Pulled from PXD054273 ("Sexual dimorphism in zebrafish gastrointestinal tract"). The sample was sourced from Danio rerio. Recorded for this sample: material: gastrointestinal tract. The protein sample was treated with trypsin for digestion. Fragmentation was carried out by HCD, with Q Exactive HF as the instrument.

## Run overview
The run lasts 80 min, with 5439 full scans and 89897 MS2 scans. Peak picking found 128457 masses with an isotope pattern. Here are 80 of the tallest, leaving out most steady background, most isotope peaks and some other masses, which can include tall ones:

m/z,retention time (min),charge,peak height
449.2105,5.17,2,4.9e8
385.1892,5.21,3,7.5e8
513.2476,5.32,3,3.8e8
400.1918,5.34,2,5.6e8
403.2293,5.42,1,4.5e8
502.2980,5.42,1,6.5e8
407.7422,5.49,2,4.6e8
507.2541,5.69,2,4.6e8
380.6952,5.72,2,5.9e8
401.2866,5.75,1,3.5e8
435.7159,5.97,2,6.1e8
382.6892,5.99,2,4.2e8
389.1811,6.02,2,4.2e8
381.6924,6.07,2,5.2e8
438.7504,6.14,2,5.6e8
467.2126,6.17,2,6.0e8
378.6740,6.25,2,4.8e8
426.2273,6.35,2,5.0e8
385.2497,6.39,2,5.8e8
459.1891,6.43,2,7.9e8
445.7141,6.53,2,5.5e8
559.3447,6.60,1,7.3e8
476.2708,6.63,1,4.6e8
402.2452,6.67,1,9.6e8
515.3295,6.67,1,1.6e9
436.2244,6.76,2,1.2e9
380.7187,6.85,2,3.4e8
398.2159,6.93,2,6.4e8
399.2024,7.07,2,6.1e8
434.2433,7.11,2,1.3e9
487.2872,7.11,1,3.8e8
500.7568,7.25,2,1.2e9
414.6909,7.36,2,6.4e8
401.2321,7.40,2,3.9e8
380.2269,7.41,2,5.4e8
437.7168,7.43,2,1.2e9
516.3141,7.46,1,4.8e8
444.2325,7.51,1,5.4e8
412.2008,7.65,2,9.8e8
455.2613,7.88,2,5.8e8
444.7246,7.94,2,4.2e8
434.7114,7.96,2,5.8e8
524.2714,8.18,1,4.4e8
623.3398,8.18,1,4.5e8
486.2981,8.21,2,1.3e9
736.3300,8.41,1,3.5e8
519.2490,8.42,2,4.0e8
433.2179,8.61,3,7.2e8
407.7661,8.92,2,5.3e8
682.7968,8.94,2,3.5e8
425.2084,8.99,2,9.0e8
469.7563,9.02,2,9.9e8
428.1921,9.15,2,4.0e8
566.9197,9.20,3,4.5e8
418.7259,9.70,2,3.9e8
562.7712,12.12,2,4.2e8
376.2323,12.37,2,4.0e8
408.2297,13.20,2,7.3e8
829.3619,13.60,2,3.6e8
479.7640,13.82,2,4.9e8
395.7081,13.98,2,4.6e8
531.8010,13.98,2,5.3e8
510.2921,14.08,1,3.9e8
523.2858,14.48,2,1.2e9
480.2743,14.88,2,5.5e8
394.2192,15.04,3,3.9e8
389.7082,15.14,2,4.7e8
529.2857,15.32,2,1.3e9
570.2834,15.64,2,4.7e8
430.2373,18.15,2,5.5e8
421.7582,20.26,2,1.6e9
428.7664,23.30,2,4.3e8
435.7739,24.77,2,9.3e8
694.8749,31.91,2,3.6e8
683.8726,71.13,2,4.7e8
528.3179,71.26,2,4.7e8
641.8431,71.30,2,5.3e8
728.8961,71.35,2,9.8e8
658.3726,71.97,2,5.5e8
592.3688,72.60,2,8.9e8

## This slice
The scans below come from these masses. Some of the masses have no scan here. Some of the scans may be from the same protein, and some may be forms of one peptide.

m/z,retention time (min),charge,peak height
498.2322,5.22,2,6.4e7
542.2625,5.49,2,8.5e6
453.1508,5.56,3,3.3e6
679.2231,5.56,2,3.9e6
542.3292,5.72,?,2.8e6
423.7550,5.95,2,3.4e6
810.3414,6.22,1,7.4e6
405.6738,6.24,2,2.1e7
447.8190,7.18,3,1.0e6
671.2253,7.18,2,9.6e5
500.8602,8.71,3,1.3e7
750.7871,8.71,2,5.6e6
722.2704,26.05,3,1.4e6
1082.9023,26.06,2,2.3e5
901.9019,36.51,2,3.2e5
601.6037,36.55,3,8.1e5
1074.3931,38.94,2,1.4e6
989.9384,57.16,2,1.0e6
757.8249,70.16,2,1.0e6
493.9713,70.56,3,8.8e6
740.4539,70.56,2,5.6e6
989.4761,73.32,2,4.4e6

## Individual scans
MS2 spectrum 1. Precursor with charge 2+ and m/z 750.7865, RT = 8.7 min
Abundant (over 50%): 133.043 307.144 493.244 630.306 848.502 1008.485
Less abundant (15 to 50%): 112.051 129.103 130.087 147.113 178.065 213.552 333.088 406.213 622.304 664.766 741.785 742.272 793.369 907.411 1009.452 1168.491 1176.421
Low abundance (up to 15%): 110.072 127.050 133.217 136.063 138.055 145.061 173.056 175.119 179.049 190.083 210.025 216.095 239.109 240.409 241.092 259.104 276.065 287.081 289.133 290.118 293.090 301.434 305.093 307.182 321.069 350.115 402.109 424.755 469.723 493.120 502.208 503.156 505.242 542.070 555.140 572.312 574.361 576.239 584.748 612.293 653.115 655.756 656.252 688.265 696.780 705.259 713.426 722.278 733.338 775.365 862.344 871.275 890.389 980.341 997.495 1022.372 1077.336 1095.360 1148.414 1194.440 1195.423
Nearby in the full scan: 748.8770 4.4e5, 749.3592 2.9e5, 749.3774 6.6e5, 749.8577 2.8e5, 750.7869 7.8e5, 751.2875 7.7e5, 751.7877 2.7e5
Ion assignments:
147.113 → y1
307.144 → y2
406.213 → y3
493.244 → y4
630.306 → y5
793.369 → y6
907.411 → y7
1168.491 → y9
584.748 → y9^2
664.766 → y10^2
722.278 → y11^2
173.056 → b2
333.088 → b3
493.120 → b4
871.275 → b7
1095.360 → b9
1194.440 → b10
129.103 → y1-H2O
130.087 → y1-NH3
289.133 → y2-H2O
290.118 → y2-NH3
612.293 → y5-H2O
775.365 → y6-H2O
890.389 → y7-NH3
576.239 → y9-NH3^2
655.756 → y10-H2O^2
656.252 → y10-NH3^2
1176.421 → b10-H2O
145.061 → a2
305.093 → a3
741.785 → precursor-H2O^2
742.272 → precursor-NH3^2
276.065 → int(DC(+57.02))
321.069 → int(C(+57.02)C(+57.02))
502.208 → int(NYHS)
110.072 → imm H
133.043 → imm C(cam)
Likeliest peptide: GDC(+57.02)C(+57.02)TNYHSVC(+57.02)K
Confidence: 0.99
Alternatives: none found

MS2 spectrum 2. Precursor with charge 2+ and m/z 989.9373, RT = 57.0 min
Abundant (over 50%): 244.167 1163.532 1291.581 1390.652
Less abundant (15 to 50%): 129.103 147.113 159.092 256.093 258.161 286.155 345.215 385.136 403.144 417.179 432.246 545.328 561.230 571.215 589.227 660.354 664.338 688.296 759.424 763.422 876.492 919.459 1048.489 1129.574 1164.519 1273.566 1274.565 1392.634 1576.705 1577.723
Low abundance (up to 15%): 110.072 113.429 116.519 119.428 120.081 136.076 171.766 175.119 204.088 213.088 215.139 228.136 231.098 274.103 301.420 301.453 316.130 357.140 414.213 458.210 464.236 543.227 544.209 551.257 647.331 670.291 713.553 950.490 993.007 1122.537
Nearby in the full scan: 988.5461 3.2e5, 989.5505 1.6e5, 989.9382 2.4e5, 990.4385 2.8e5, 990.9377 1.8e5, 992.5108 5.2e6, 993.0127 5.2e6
Ion assignments:
147.113 → y1
244.167 → y2
345.215 → y3
432.246 → y4
545.328 → y5
660.354 → y6
759.424 → y7
919.459 → y8
1048.489 → y9
1163.532 → y10
1291.581 → y11
1390.652 → y12
1576.705 → y13
274.103 → b3
403.144 → b4
589.227 → b5
688.296 → b6
129.103 → y1-H2O
1273.566 → y11-H2O
1274.565 → y11-NH3
256.093 → b3-H2O
385.136 → b4-H2O
571.215 → b5-H2O
670.291 → b6-H2O
561.230 → a5
213.088 → int(TE-H2O)
228.136 → int(VQ)
231.098 → int(TE)
258.161 → int(WV-CO)
286.155 → int(WV)
316.130 → int(EW)
414.213 → int(WVQ)
417.179 → int(TEW)
159.092 → imm W
Likeliest peptide: GDTEWVQDEC(+57.02)VDLSTPK
Confidence: 0.99
Alternatives: none found

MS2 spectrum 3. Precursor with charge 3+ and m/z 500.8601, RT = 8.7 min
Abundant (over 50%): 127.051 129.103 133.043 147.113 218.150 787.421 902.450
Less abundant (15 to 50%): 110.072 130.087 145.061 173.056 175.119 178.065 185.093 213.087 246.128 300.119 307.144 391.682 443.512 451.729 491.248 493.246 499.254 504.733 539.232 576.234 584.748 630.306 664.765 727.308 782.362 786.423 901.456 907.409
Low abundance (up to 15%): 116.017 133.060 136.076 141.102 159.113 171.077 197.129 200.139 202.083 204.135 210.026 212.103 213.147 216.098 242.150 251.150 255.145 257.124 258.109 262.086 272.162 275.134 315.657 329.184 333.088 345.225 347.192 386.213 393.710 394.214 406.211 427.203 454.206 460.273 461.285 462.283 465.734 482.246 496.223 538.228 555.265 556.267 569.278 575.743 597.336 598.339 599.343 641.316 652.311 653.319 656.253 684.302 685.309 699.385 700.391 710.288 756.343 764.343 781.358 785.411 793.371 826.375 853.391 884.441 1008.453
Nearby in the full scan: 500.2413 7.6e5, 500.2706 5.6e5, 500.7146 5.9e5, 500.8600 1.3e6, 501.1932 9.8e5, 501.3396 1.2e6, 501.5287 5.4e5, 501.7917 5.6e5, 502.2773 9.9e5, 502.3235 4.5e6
The same neutral mass as scan 1, in a different charge state and at about the same time. Recurring here: that scan's y2, y3, y4, y5, y6, y7, y9^2 and y10^2.
Ion assignments:
147.113 → y1
307.144 → y2
406.211 → y3
493.246 → y4
630.306 → y5
315.657 → y5^2
793.371 → y6
907.409 → y7
454.206 → y7^2
1008.453 → y8
504.733 → y8^2
584.748 → y9^2
664.765 → y10^2
443.512 → y10^3
173.056 → b2
333.088 → b3
129.103 → y1-H2O
130.087 → y1-NH3
496.223 → y8-NH3^2
575.743 → y9-H2O^2
576.234 → y9-NH3^2
656.253 → y10-NH3^2
145.061 → a2
110.072 → imm H
133.043 → imm C(cam)
136.076 → imm Y
Likeliest peptide: GDC(+57.02)C(+57.02)TNYHSVC(+57.02)K
Confidence: 0.99
Alternatives: none found

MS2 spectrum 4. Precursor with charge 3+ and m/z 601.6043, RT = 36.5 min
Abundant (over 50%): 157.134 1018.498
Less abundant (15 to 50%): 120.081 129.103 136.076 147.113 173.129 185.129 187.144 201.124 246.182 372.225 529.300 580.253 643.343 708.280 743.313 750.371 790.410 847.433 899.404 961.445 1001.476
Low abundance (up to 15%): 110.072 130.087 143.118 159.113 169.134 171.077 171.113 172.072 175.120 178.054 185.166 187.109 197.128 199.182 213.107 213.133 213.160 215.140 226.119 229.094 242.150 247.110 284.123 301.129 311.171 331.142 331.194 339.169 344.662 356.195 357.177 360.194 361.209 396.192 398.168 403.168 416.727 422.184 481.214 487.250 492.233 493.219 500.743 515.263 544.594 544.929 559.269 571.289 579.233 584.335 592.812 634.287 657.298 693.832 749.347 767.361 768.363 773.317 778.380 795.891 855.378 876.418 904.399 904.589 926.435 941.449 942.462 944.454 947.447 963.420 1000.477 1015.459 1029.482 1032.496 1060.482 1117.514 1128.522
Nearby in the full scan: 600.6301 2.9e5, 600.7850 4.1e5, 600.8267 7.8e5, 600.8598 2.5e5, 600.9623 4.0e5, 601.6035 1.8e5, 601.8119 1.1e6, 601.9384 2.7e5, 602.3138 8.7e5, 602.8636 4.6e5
Ion assignments:
175.120 → y1
422.184 → y3
493.219 → y4
247.110 → y4^2
580.253 → y5
743.313 → y6
899.404 → y8
579.233 → b4
708.280 → b5
403.168 → b6^2
904.399 → b7
481.214 → b8^2
1060.482 → b9
1032.496 → a9
120.081 → imm F
136.076 → imm Y
Likeliest peptide: N(+0.98)RC(+57.02)FEPVGVYSASC(+57.02)R
Confidence: 0.99
Alternatives: none found

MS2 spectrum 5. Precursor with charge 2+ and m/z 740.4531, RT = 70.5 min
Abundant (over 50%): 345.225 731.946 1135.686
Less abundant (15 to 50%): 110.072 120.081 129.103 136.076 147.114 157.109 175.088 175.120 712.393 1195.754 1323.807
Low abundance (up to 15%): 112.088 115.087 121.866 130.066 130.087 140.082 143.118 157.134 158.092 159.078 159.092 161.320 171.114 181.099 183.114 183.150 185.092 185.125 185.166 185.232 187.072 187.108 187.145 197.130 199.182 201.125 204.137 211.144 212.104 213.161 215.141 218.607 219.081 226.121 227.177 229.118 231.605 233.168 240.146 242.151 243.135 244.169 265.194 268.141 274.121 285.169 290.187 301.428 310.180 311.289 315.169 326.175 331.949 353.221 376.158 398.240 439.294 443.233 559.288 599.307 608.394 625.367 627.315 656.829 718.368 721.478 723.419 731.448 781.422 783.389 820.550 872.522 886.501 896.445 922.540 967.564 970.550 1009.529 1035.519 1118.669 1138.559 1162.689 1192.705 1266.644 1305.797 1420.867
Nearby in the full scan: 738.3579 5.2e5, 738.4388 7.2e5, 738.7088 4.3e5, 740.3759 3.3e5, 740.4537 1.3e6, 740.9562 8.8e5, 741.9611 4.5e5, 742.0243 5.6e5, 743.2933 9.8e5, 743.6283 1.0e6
Ion assignments:
175.120 → y1
345.225 → y3
872.522 → y8
1195.754 → y11
1323.807 → y12
285.169 → b2
608.394 → b5
721.478 → b6
820.550 → b7
1135.686 → b10
1192.705 → b11
1305.797 → b12
157.109 → y1-H2O
158.092 → y1-NH3
443.233 → y4-NH3
268.141 → b2-NH3
1118.669 → b10-NH3
731.448 → precursor-H2O^2
731.946 → precursor-NH3^2
143.118 → int(GL-CO)
171.114 → int(GL)
183.114 → int(SL-H2O)
183.150 → int(PL-CO)
185.166 → int(LV-CO)
187.108 → int(VS)
199.182 → int(LL-CO)
201.125 → int(SL)
211.144 → int(PL)
213.161 → int(LV)
226.121 → int(QP)
227.177 → int(LL)
229.118 → int(LD)
112.088 → imm R-NH3
Likeliest peptide: RQPLLLVSLDGLR
Confidence: 0.99
Alternatives: none found

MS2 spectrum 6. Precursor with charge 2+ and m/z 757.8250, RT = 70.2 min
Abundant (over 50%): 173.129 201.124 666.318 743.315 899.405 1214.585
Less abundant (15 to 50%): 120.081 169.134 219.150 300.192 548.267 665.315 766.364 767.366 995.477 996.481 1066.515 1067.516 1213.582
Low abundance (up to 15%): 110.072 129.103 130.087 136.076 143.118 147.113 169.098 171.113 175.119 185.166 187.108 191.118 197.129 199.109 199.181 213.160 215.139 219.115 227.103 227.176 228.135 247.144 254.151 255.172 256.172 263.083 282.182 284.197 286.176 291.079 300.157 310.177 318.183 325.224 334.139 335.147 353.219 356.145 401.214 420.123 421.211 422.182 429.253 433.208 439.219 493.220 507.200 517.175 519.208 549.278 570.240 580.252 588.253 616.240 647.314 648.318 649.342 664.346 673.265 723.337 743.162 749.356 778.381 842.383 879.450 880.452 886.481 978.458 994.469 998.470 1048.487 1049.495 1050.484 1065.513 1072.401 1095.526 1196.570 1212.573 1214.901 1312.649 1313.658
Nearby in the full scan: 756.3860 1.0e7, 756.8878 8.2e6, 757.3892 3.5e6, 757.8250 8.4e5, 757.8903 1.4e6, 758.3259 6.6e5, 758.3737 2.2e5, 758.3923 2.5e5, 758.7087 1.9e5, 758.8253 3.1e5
Against scan 4, the neutral mass is about 288.16 Da lighter. The peaks in common include scan 4's y1, y3, y4, y5, y6 and y8. Shifted by that mass: that scan's b4 to 291.079 (b2 here), b5 to 420.123 (b3 here), b7 to 616.240 (b5 here).
Ion assignments:
175.119 → y1
335.147 → y2
422.182 → y3
493.220 → y4
580.252 → y5
743.315 → y6
842.383 → y7
899.405 → y8
998.470 → y9
1095.526 → y10
548.267 → y10^2
291.079 → b2
420.123 → b3
517.175 → b4
616.240 → b5
673.265 → b6
263.083 → a2
588.253 → a5
254.151 → int(PVG)
353.219 → int(PVGV)
421.211 → int(VYSA)
120.081 → imm F
136.076 → imm Y
Likeliest peptide: C(+39.99)FEPVGVYSASC(+57.02)R
Confidence: 0.75
Alternatives: anything else - 0.25

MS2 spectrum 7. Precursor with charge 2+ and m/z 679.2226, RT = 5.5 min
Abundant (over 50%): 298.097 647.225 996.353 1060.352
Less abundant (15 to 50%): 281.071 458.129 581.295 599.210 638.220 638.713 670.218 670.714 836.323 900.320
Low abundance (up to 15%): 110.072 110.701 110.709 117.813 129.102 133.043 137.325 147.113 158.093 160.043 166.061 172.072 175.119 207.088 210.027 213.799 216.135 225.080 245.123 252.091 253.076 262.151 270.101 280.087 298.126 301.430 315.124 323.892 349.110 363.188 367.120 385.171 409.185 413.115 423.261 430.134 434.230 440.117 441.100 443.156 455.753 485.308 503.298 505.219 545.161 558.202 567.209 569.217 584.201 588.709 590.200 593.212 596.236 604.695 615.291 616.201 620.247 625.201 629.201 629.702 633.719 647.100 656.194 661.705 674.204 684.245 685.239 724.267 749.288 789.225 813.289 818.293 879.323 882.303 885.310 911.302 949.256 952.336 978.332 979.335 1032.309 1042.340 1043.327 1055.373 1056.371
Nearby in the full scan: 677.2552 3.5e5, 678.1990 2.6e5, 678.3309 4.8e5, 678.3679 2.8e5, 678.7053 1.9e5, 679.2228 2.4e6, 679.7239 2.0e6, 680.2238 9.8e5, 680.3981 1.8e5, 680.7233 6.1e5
Ion assignments:
175.119 → y1
262.151 → y2
409.185 → y3
569.217 → y4
684.245 → y5
813.289 → y6
900.320 → y7
1060.352 → y8
599.210 → y9^2
298.097 → b2
458.129 → b3
545.161 → b4
674.204 → b5
789.225 → b6
949.256 → b7
158.093 → y1-NH3
245.123 → y2-NH3
505.219 → y4-CH4SO
620.247 → y5-CH4SO
749.288 → y6-CH4SO
836.323 → y7-CH4SO
882.303 → y7-H2O
996.353 → y8-CH4SO
1042.340 → y8-H2O
1043.327 → y8-NH3
567.209 → y9-CH4SO^2
590.200 → y9-H2O^2
280.087 → b2-H2O
440.117 → b3-H2O
656.194 → b5-H2O
133.043 → a1
270.101 → a2
430.134 → a3
647.225 → precursor-CH4SO^2
670.218 → precursor-H2O^2
670.714 → precursor-NH3^2
110.072 → imm H
Likeliest peptide: C(+57.02)HC(+57.02)SEDC(+57.02)M(+15.99)SR
Confidence: 0.99
Alternatives: none found

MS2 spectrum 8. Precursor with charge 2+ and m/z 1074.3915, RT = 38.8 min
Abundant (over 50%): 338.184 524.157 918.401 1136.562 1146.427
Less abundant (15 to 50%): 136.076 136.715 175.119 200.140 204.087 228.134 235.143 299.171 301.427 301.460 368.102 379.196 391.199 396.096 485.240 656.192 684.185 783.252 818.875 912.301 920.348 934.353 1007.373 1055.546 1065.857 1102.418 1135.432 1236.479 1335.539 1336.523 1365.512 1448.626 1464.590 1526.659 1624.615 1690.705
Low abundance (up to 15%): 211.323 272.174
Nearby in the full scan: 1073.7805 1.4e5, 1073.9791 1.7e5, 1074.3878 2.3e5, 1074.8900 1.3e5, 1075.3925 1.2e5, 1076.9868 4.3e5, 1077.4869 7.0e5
Ion assignments:
175.119 → y1
338.184 → y2
920.348 → y6
1007.373 → y7
1135.432 → y8
1236.479 → y9
1365.512 → y10
1464.590 → y11
1624.615 → y12
396.096 → b3
524.157 → b4
684.185 → b5
783.252 → b6
912.301 → b7
368.102 → a3
656.192 → a5
1065.857 → precursor-NH3^2
136.076 → imm Y
Likeliest peptide: C(+39.99)DHQC(+57.02)VETQSC(+57.02)C(+57.02)FDYR
Confidence: 0.70
Alternatives: anything else - 0.30

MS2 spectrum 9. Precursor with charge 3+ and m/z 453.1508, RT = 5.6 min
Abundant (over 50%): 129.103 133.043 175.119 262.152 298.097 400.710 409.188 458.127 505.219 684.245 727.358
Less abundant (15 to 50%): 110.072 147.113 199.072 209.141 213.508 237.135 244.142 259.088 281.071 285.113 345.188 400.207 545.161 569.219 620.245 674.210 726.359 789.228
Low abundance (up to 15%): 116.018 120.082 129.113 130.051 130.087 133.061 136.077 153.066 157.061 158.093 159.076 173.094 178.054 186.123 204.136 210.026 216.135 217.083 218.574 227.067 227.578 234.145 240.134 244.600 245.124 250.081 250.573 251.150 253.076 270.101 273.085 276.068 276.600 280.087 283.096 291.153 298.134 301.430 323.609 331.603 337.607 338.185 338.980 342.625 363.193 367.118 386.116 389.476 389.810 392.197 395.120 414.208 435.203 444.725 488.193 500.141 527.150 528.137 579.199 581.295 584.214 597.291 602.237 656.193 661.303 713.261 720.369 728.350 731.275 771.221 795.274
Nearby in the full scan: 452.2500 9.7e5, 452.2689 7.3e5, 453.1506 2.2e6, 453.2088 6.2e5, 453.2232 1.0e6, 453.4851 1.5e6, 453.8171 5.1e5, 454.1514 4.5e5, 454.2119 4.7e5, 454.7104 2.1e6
The same neutral mass as scan 7, in a different charge state and at about the same time. The peaks in common include that scan's b4, b5, b6, y1, y2, y3, y4 and y5.
Ion assignments:
175.119 → y1
262.152 → y2
409.188 → y3
569.219 → y4
285.113 → y4^2
684.245 → y5
342.625 → y5^2
298.097 → b2
458.127 → b3
545.161 → b4
273.085 → b4^2
674.210 → b5
337.607 → b5^2
789.228 → b6
395.120 → b6^2
158.093 → y1-NH3
244.142 → y2-H2O
245.124 → y2-NH3
345.188 → y3-CH4SO
505.219 → y4-CH4SO
276.600 → y4-NH3^2
620.245 → y5-CH4SO
795.274 → y6-H2O
280.087 → b2-H2O
527.150 → b4-H2O
656.193 → b5-H2O
771.221 → b6-H2O
386.116 → b6-H2O^2
133.043 → a1
270.101 → a2
199.072 → int(SE-H2O)
217.083 → int(SE)
276.068 → int(DC(+57.02))
110.072 → imm H
129.113 → imm R
Likeliest peptide: C(+57.02)HC(+57.02)SEDC(+57.02)M(+15.99)SR
Confidence: 0.99
Alternatives: none found

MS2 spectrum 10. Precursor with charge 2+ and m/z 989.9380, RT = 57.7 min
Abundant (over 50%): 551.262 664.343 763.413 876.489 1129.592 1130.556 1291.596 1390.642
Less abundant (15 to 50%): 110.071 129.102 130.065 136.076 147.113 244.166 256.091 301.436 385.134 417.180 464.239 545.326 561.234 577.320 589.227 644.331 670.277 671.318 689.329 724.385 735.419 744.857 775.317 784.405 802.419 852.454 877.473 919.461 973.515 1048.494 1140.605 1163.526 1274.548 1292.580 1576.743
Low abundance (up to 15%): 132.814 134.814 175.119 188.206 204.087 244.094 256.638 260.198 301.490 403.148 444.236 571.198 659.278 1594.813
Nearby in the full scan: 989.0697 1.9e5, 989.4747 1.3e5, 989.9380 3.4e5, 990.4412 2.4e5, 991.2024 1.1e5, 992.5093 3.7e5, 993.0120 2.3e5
The same precursor as scan 2. Shared peaks include scan 2's y1, y2, y5, y8, y9, y10, y11 and y12.
Ion assignments:
147.113 → y1
244.166 → y2
545.326 → y5
919.461 → y8
1048.494 → y9
1163.526 → y10
1291.596 → y11
1390.642 → y12
1576.743 → y13
403.148 → b4
589.227 → b5
129.102 → y1-H2O
1274.548 → y11-NH3
256.091 → b3-H2O
385.134 → b4-H2O
670.277 → b6-H2O
561.234 → a5
417.180 → int(TEW)
Likeliest peptide: GDTEWVQDEC(+57.02)VDLSTPK
Confidence: 0.99
Alternatives: none found

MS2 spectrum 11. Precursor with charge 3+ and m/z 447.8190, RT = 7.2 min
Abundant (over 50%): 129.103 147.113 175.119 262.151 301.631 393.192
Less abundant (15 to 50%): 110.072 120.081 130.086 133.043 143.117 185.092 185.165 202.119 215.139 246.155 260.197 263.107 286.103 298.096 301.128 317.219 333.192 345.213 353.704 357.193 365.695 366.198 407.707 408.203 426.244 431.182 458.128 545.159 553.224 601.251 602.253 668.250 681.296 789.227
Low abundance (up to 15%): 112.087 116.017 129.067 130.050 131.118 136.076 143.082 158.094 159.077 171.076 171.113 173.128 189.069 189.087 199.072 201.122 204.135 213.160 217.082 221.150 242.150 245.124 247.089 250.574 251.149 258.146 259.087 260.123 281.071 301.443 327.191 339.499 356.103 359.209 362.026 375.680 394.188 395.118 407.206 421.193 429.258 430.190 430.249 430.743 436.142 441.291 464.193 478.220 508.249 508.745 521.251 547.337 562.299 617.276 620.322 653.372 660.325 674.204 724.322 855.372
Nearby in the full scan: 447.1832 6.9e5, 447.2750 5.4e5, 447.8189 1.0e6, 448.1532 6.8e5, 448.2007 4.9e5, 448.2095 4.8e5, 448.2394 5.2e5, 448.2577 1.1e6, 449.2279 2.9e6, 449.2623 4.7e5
Relative to scan 9, the neutral mass is about 16.00 Da lighter. Recurring here: scan 9's b2, b3, b4, b5, b6, b6^2, y1 and y2. Shifted by that mass: scan 9's y3 to 393.192, y4 to 553.224, y5 to 668.250.
Ion assignments:
175.119 → y1
262.151 → y2
393.192 → y3
553.224 → y4
668.250 → y5
298.096 → b2
458.128 → b3
545.159 → b4
674.204 → b5
789.227 → b6
395.118 → b6^2
158.094 → y1-NH3
245.124 → y2-NH3
133.043 → a1
110.072 → imm H
112.087 → imm R-NH3
Likeliest peptide: C(+57.02)HC(+57.02)SEDC(+57.02)MSR
Confidence: 0.99
Alternatives: none found

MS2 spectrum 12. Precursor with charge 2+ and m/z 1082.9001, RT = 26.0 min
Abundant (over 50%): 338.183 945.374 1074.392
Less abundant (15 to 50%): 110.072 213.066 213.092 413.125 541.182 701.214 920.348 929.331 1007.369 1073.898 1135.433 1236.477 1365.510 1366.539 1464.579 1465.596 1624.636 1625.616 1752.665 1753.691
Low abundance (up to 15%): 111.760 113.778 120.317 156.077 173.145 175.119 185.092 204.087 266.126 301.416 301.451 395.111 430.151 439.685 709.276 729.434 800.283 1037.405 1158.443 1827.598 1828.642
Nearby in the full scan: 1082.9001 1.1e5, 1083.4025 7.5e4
Ion assignments:
175.119 → y1
338.183 → y2
920.348 → y6
1007.369 → y7
1135.433 → y8
1236.477 → y9
1365.510 → y10
1464.579 → y11
1624.636 → y12
1752.665 → y13
945.374 → y14^2
413.125 → b3
541.182 → b4
701.214 → b5
800.283 → b6
929.331 → b7
1158.443 → b9
1827.598 → b14
395.111 → b3-H2O
1073.898 → precursor-H2O^2
1074.392 → precursor-NH3^2
266.126 → int(HQ)
110.072 → imm H
Likeliest peptide: C(+57.02)DHQC(+57.02)VETQSC(+57.02)C(+57.02)FDYR
Confidence: 0.99
Alternatives: none found

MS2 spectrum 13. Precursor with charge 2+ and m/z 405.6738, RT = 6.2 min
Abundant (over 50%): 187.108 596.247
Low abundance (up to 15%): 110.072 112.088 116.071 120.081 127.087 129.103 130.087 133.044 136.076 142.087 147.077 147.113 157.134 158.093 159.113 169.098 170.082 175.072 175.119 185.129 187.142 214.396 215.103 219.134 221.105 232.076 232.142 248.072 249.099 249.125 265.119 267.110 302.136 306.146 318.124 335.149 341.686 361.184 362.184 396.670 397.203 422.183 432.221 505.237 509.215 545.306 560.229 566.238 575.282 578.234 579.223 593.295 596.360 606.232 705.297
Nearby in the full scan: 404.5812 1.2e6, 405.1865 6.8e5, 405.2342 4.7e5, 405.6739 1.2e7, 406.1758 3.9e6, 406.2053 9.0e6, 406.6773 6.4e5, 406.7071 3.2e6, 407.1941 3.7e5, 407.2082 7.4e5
Ion assignments:
175.119 → y1
335.149 → y2
422.183 → y3
509.215 → y4
596.247 → y5
215.103 → b2
302.136 → b3
158.093 → y1-NH3
318.124 → y2-NH3
578.234 → y5-H2O
579.223 → y5-NH3
187.108 → a2
396.670 → precursor-H2O^2
147.077 → int(SS-CO)
175.072 → int(SS)
248.072 → int(SC(+57.02))
112.088 → imm R-NH3
133.044 → imm C(cam)
Likeliest peptide: DVSSSC(+57.02)R
Confidence: 0.99
Alternatives: none found

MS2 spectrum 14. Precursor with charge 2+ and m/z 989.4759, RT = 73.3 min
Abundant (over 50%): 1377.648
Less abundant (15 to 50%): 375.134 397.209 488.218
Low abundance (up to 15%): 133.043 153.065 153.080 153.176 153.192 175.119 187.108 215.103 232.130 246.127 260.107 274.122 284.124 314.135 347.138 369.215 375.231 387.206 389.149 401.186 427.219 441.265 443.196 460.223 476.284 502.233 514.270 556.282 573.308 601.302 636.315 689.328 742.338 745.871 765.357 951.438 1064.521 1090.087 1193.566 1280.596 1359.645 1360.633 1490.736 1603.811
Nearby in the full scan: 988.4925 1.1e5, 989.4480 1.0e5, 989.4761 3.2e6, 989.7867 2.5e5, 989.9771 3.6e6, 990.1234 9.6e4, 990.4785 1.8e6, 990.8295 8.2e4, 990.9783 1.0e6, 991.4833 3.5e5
Ion assignments:
175.119 → y1
476.284 → y4
636.315 → y5
765.357 → y6
951.438 → y7
1064.521 → y8
1193.566 → y9
1280.596 → y10
1377.648 → y11
689.328 → y11^2
1490.736 → y12
745.871 → y12^2
1603.811 → y13
215.103 → b2
375.134 → b3
488.218 → b4
601.302 → b5
1359.645 → y11-H2O
1360.633 → y11-NH3
187.108 → a2
347.138 → a3
460.223 → a4
573.308 → a5
246.127 → int(C(+57.02)L-CO)
260.107 → int(VC(+57.02))
274.122 → int(C(+57.02)L)
314.135 → int(PSE)
387.206 → int(C(+57.02)LL)
427.219 → int(LPSE)
742.338 → int(PSELWE)
133.043 → imm C(cam)
Likeliest peptide: DVC(+57.02)LLPSELWEC(+57.02)TSLR
Confidence: 0.99
Alternatives: none found

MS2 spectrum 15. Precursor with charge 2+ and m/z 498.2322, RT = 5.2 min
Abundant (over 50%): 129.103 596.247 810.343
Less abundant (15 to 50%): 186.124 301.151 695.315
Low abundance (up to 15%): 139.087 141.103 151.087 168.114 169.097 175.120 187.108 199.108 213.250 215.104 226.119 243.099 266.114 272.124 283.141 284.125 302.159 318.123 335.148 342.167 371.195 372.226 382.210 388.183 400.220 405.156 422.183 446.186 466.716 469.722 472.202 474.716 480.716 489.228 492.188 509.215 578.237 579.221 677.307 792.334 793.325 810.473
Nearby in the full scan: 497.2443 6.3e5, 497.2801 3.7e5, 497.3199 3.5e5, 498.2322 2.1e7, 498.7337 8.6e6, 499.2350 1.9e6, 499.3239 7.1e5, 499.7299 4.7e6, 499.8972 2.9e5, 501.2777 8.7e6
Compared with scan 13, the neutral mass is about 185.12 Da heavier. The peaks in common include that scan's y1, y2, y3, y4 and y5. Shifted by that mass: that scan's b2 to 400.220 (b4 here).
Ion assignments:
175.120 → y1
335.148 → y2
422.183 → y3
509.215 → y4
596.247 → y5
695.315 → y6
810.343 → y7
469.722 → y8^2
186.124 → b2
301.151 → b3
400.220 → b4
318.123 → y2-NH3
405.156 → y3-NH3
492.188 → y4-NH3
578.237 → y5-H2O
579.221 → y5-NH3
677.307 → y6-H2O
792.334 → y7-H2O
168.114 → b2-H2O
169.097 → b2-NH3
283.141 → b3-H2O
284.125 → b3-NH3
382.210 → b4-H2O
372.226 → a4
489.228 → precursor-H2O^2
187.108 → int(VS)
215.104 → int(DV)
Likeliest peptide: GKDVSSSC(+57.02)R
Confidence: 0.99
Alternatives: none found

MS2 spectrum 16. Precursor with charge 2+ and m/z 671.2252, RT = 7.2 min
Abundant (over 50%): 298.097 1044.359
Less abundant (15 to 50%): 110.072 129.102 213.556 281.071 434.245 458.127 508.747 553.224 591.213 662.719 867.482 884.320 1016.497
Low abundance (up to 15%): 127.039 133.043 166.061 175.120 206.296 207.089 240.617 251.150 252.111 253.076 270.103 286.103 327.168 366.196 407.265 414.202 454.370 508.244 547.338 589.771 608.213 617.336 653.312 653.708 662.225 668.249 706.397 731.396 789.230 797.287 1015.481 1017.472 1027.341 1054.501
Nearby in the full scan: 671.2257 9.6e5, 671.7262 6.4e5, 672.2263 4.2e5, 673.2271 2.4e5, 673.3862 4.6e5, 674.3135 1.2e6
The same neutral mass as scan 11, at another charge and at about the same time. The peaks in common include scan 11's b2, b3, b6, y1, y4 and y5.
Ion assignments:
175.120 → y1
553.224 → y4
668.249 → y5
797.287 → y6
884.320 → y7
1044.359 → y8
591.213 → y9^2
298.097 → b2
458.127 → b3
789.230 → b6
1027.341 → y8-NH3
133.043 → a1
270.103 → a2
662.225 → precursor-H2O^2
662.719 → precursor-NH3^2
110.072 → imm H
Likeliest peptide: C(+57.02)HC(+57.02)SEDC(+57.02)MSR
Confidence: 0.99
Alternatives: none found

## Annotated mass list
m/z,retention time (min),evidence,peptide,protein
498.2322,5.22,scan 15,GKDVSSSC(+57.02)R,Venom phosphodiesterase CdcPDE (A0AC58HZM9)
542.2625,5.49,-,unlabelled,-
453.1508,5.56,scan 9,C(+57.02)HC(+57.02)SEDC(+57.02)M(+15.99)SR,Venom phosphodiesterase CdcPDE (A0AC58HZM9)
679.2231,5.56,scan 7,C(+57.02)HC(+57.02)SEDC(+57.02)M(+15.99)SR,Venom phosphodiesterase CdcPDE (A0AC58HZM9)
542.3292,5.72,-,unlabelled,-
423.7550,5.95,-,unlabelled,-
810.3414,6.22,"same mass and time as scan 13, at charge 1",DVSSSC(+57.02)R,Venom phosphodiesterase CdcPDE (A0AC58HZM9)
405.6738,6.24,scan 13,DVSSSC(+57.02)R,Venom phosphodiesterase CdcPDE (A0AC58HZM9)
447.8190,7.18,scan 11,C(+57.02)HC(+57.02)SEDC(+57.02)MSR,Venom phosphodiesterase CdcPDE (A0AC58HZM9)
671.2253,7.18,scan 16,C(+57.02)HC(+57.02)SEDC(+57.02)MSR,Venom phosphodiesterase CdcPDE (A0AC58HZM9)
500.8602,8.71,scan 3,GDC(+57.02)C(+57.02)TNYHSVC(+57.02)K,Venom phosphodiesterase CdcPDE (A0AC58HZM9)
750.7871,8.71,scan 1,GDC(+57.02)C(+57.02)TNYHSVC(+57.02)K,Venom phosphodiesterase CdcPDE (A0AC58HZM9)
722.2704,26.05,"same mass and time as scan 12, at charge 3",C(+57.02)DHQC(+57.02)VETQSC(+57.02)C(+57.02)FDYR,Venom phosphodiesterase CdcPDE (A0AC58HZM9)
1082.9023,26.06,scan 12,C(+57.02)DHQC(+57.02)VETQSC(+57.02)C(+57.02)FDYR,Venom phosphodiesterase CdcPDE (A0AC58HZM9)
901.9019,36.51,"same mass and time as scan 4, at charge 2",N(+0.98)RC(+57.02)FEPVGVYSASC(+57.02)R,Venom phosphodiesterase CdcPDE (A0AC58HZM9)
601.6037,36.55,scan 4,N(+0.98)RC(+57.02)FEPVGVYSASC(+57.02)R,Venom phosphodiesterase CdcPDE (A0AC58HZM9)
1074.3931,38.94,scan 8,C(+39.99)DHQC(+57.02)VETQSC(+57.02)C(+57.02)FDYR (uncertain),"Venom phosphodiesterase CdcPDE (A0AC58HZM9), if the peptide is right"
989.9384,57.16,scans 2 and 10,GDTEWVQDEC(+57.02)VDLSTPK,Venom phosphodiesterase CdcPDE (A0AC58HZM9)
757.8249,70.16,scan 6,C(+39.99)FEPVGVYSASC(+57.02)R (uncertain),"Venom phosphodiesterase CdcPDE (A0AC58HZM9), if the peptide is right"
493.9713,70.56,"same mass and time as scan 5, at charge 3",RQPLLLVSLDGLR,Venom phosphodiesterase CdcPDE (A0AC58HZM9)
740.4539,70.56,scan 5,RQPLLLVSLDGLR,Venom phosphodiesterase CdcPDE (A0AC58HZM9)
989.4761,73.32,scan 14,DVC(+57.02)LLPSELWEC(+57.02)TSLR,Venom phosphodiesterase CdcPDE (A0AC58HZM9)

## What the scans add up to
- Scans 1, 2, 3, 4, 5, 7, 9, 10, 11, 12, 13, 14, 15 and 16: 9 peptides of Venom phosphodiesterase CdcPDE (LOC100536156, A0AC58HZM9). These scans cover residues 42-97, 108-146 and 153-165 of its 857 residues. Scans 6 and 8 may belong here too.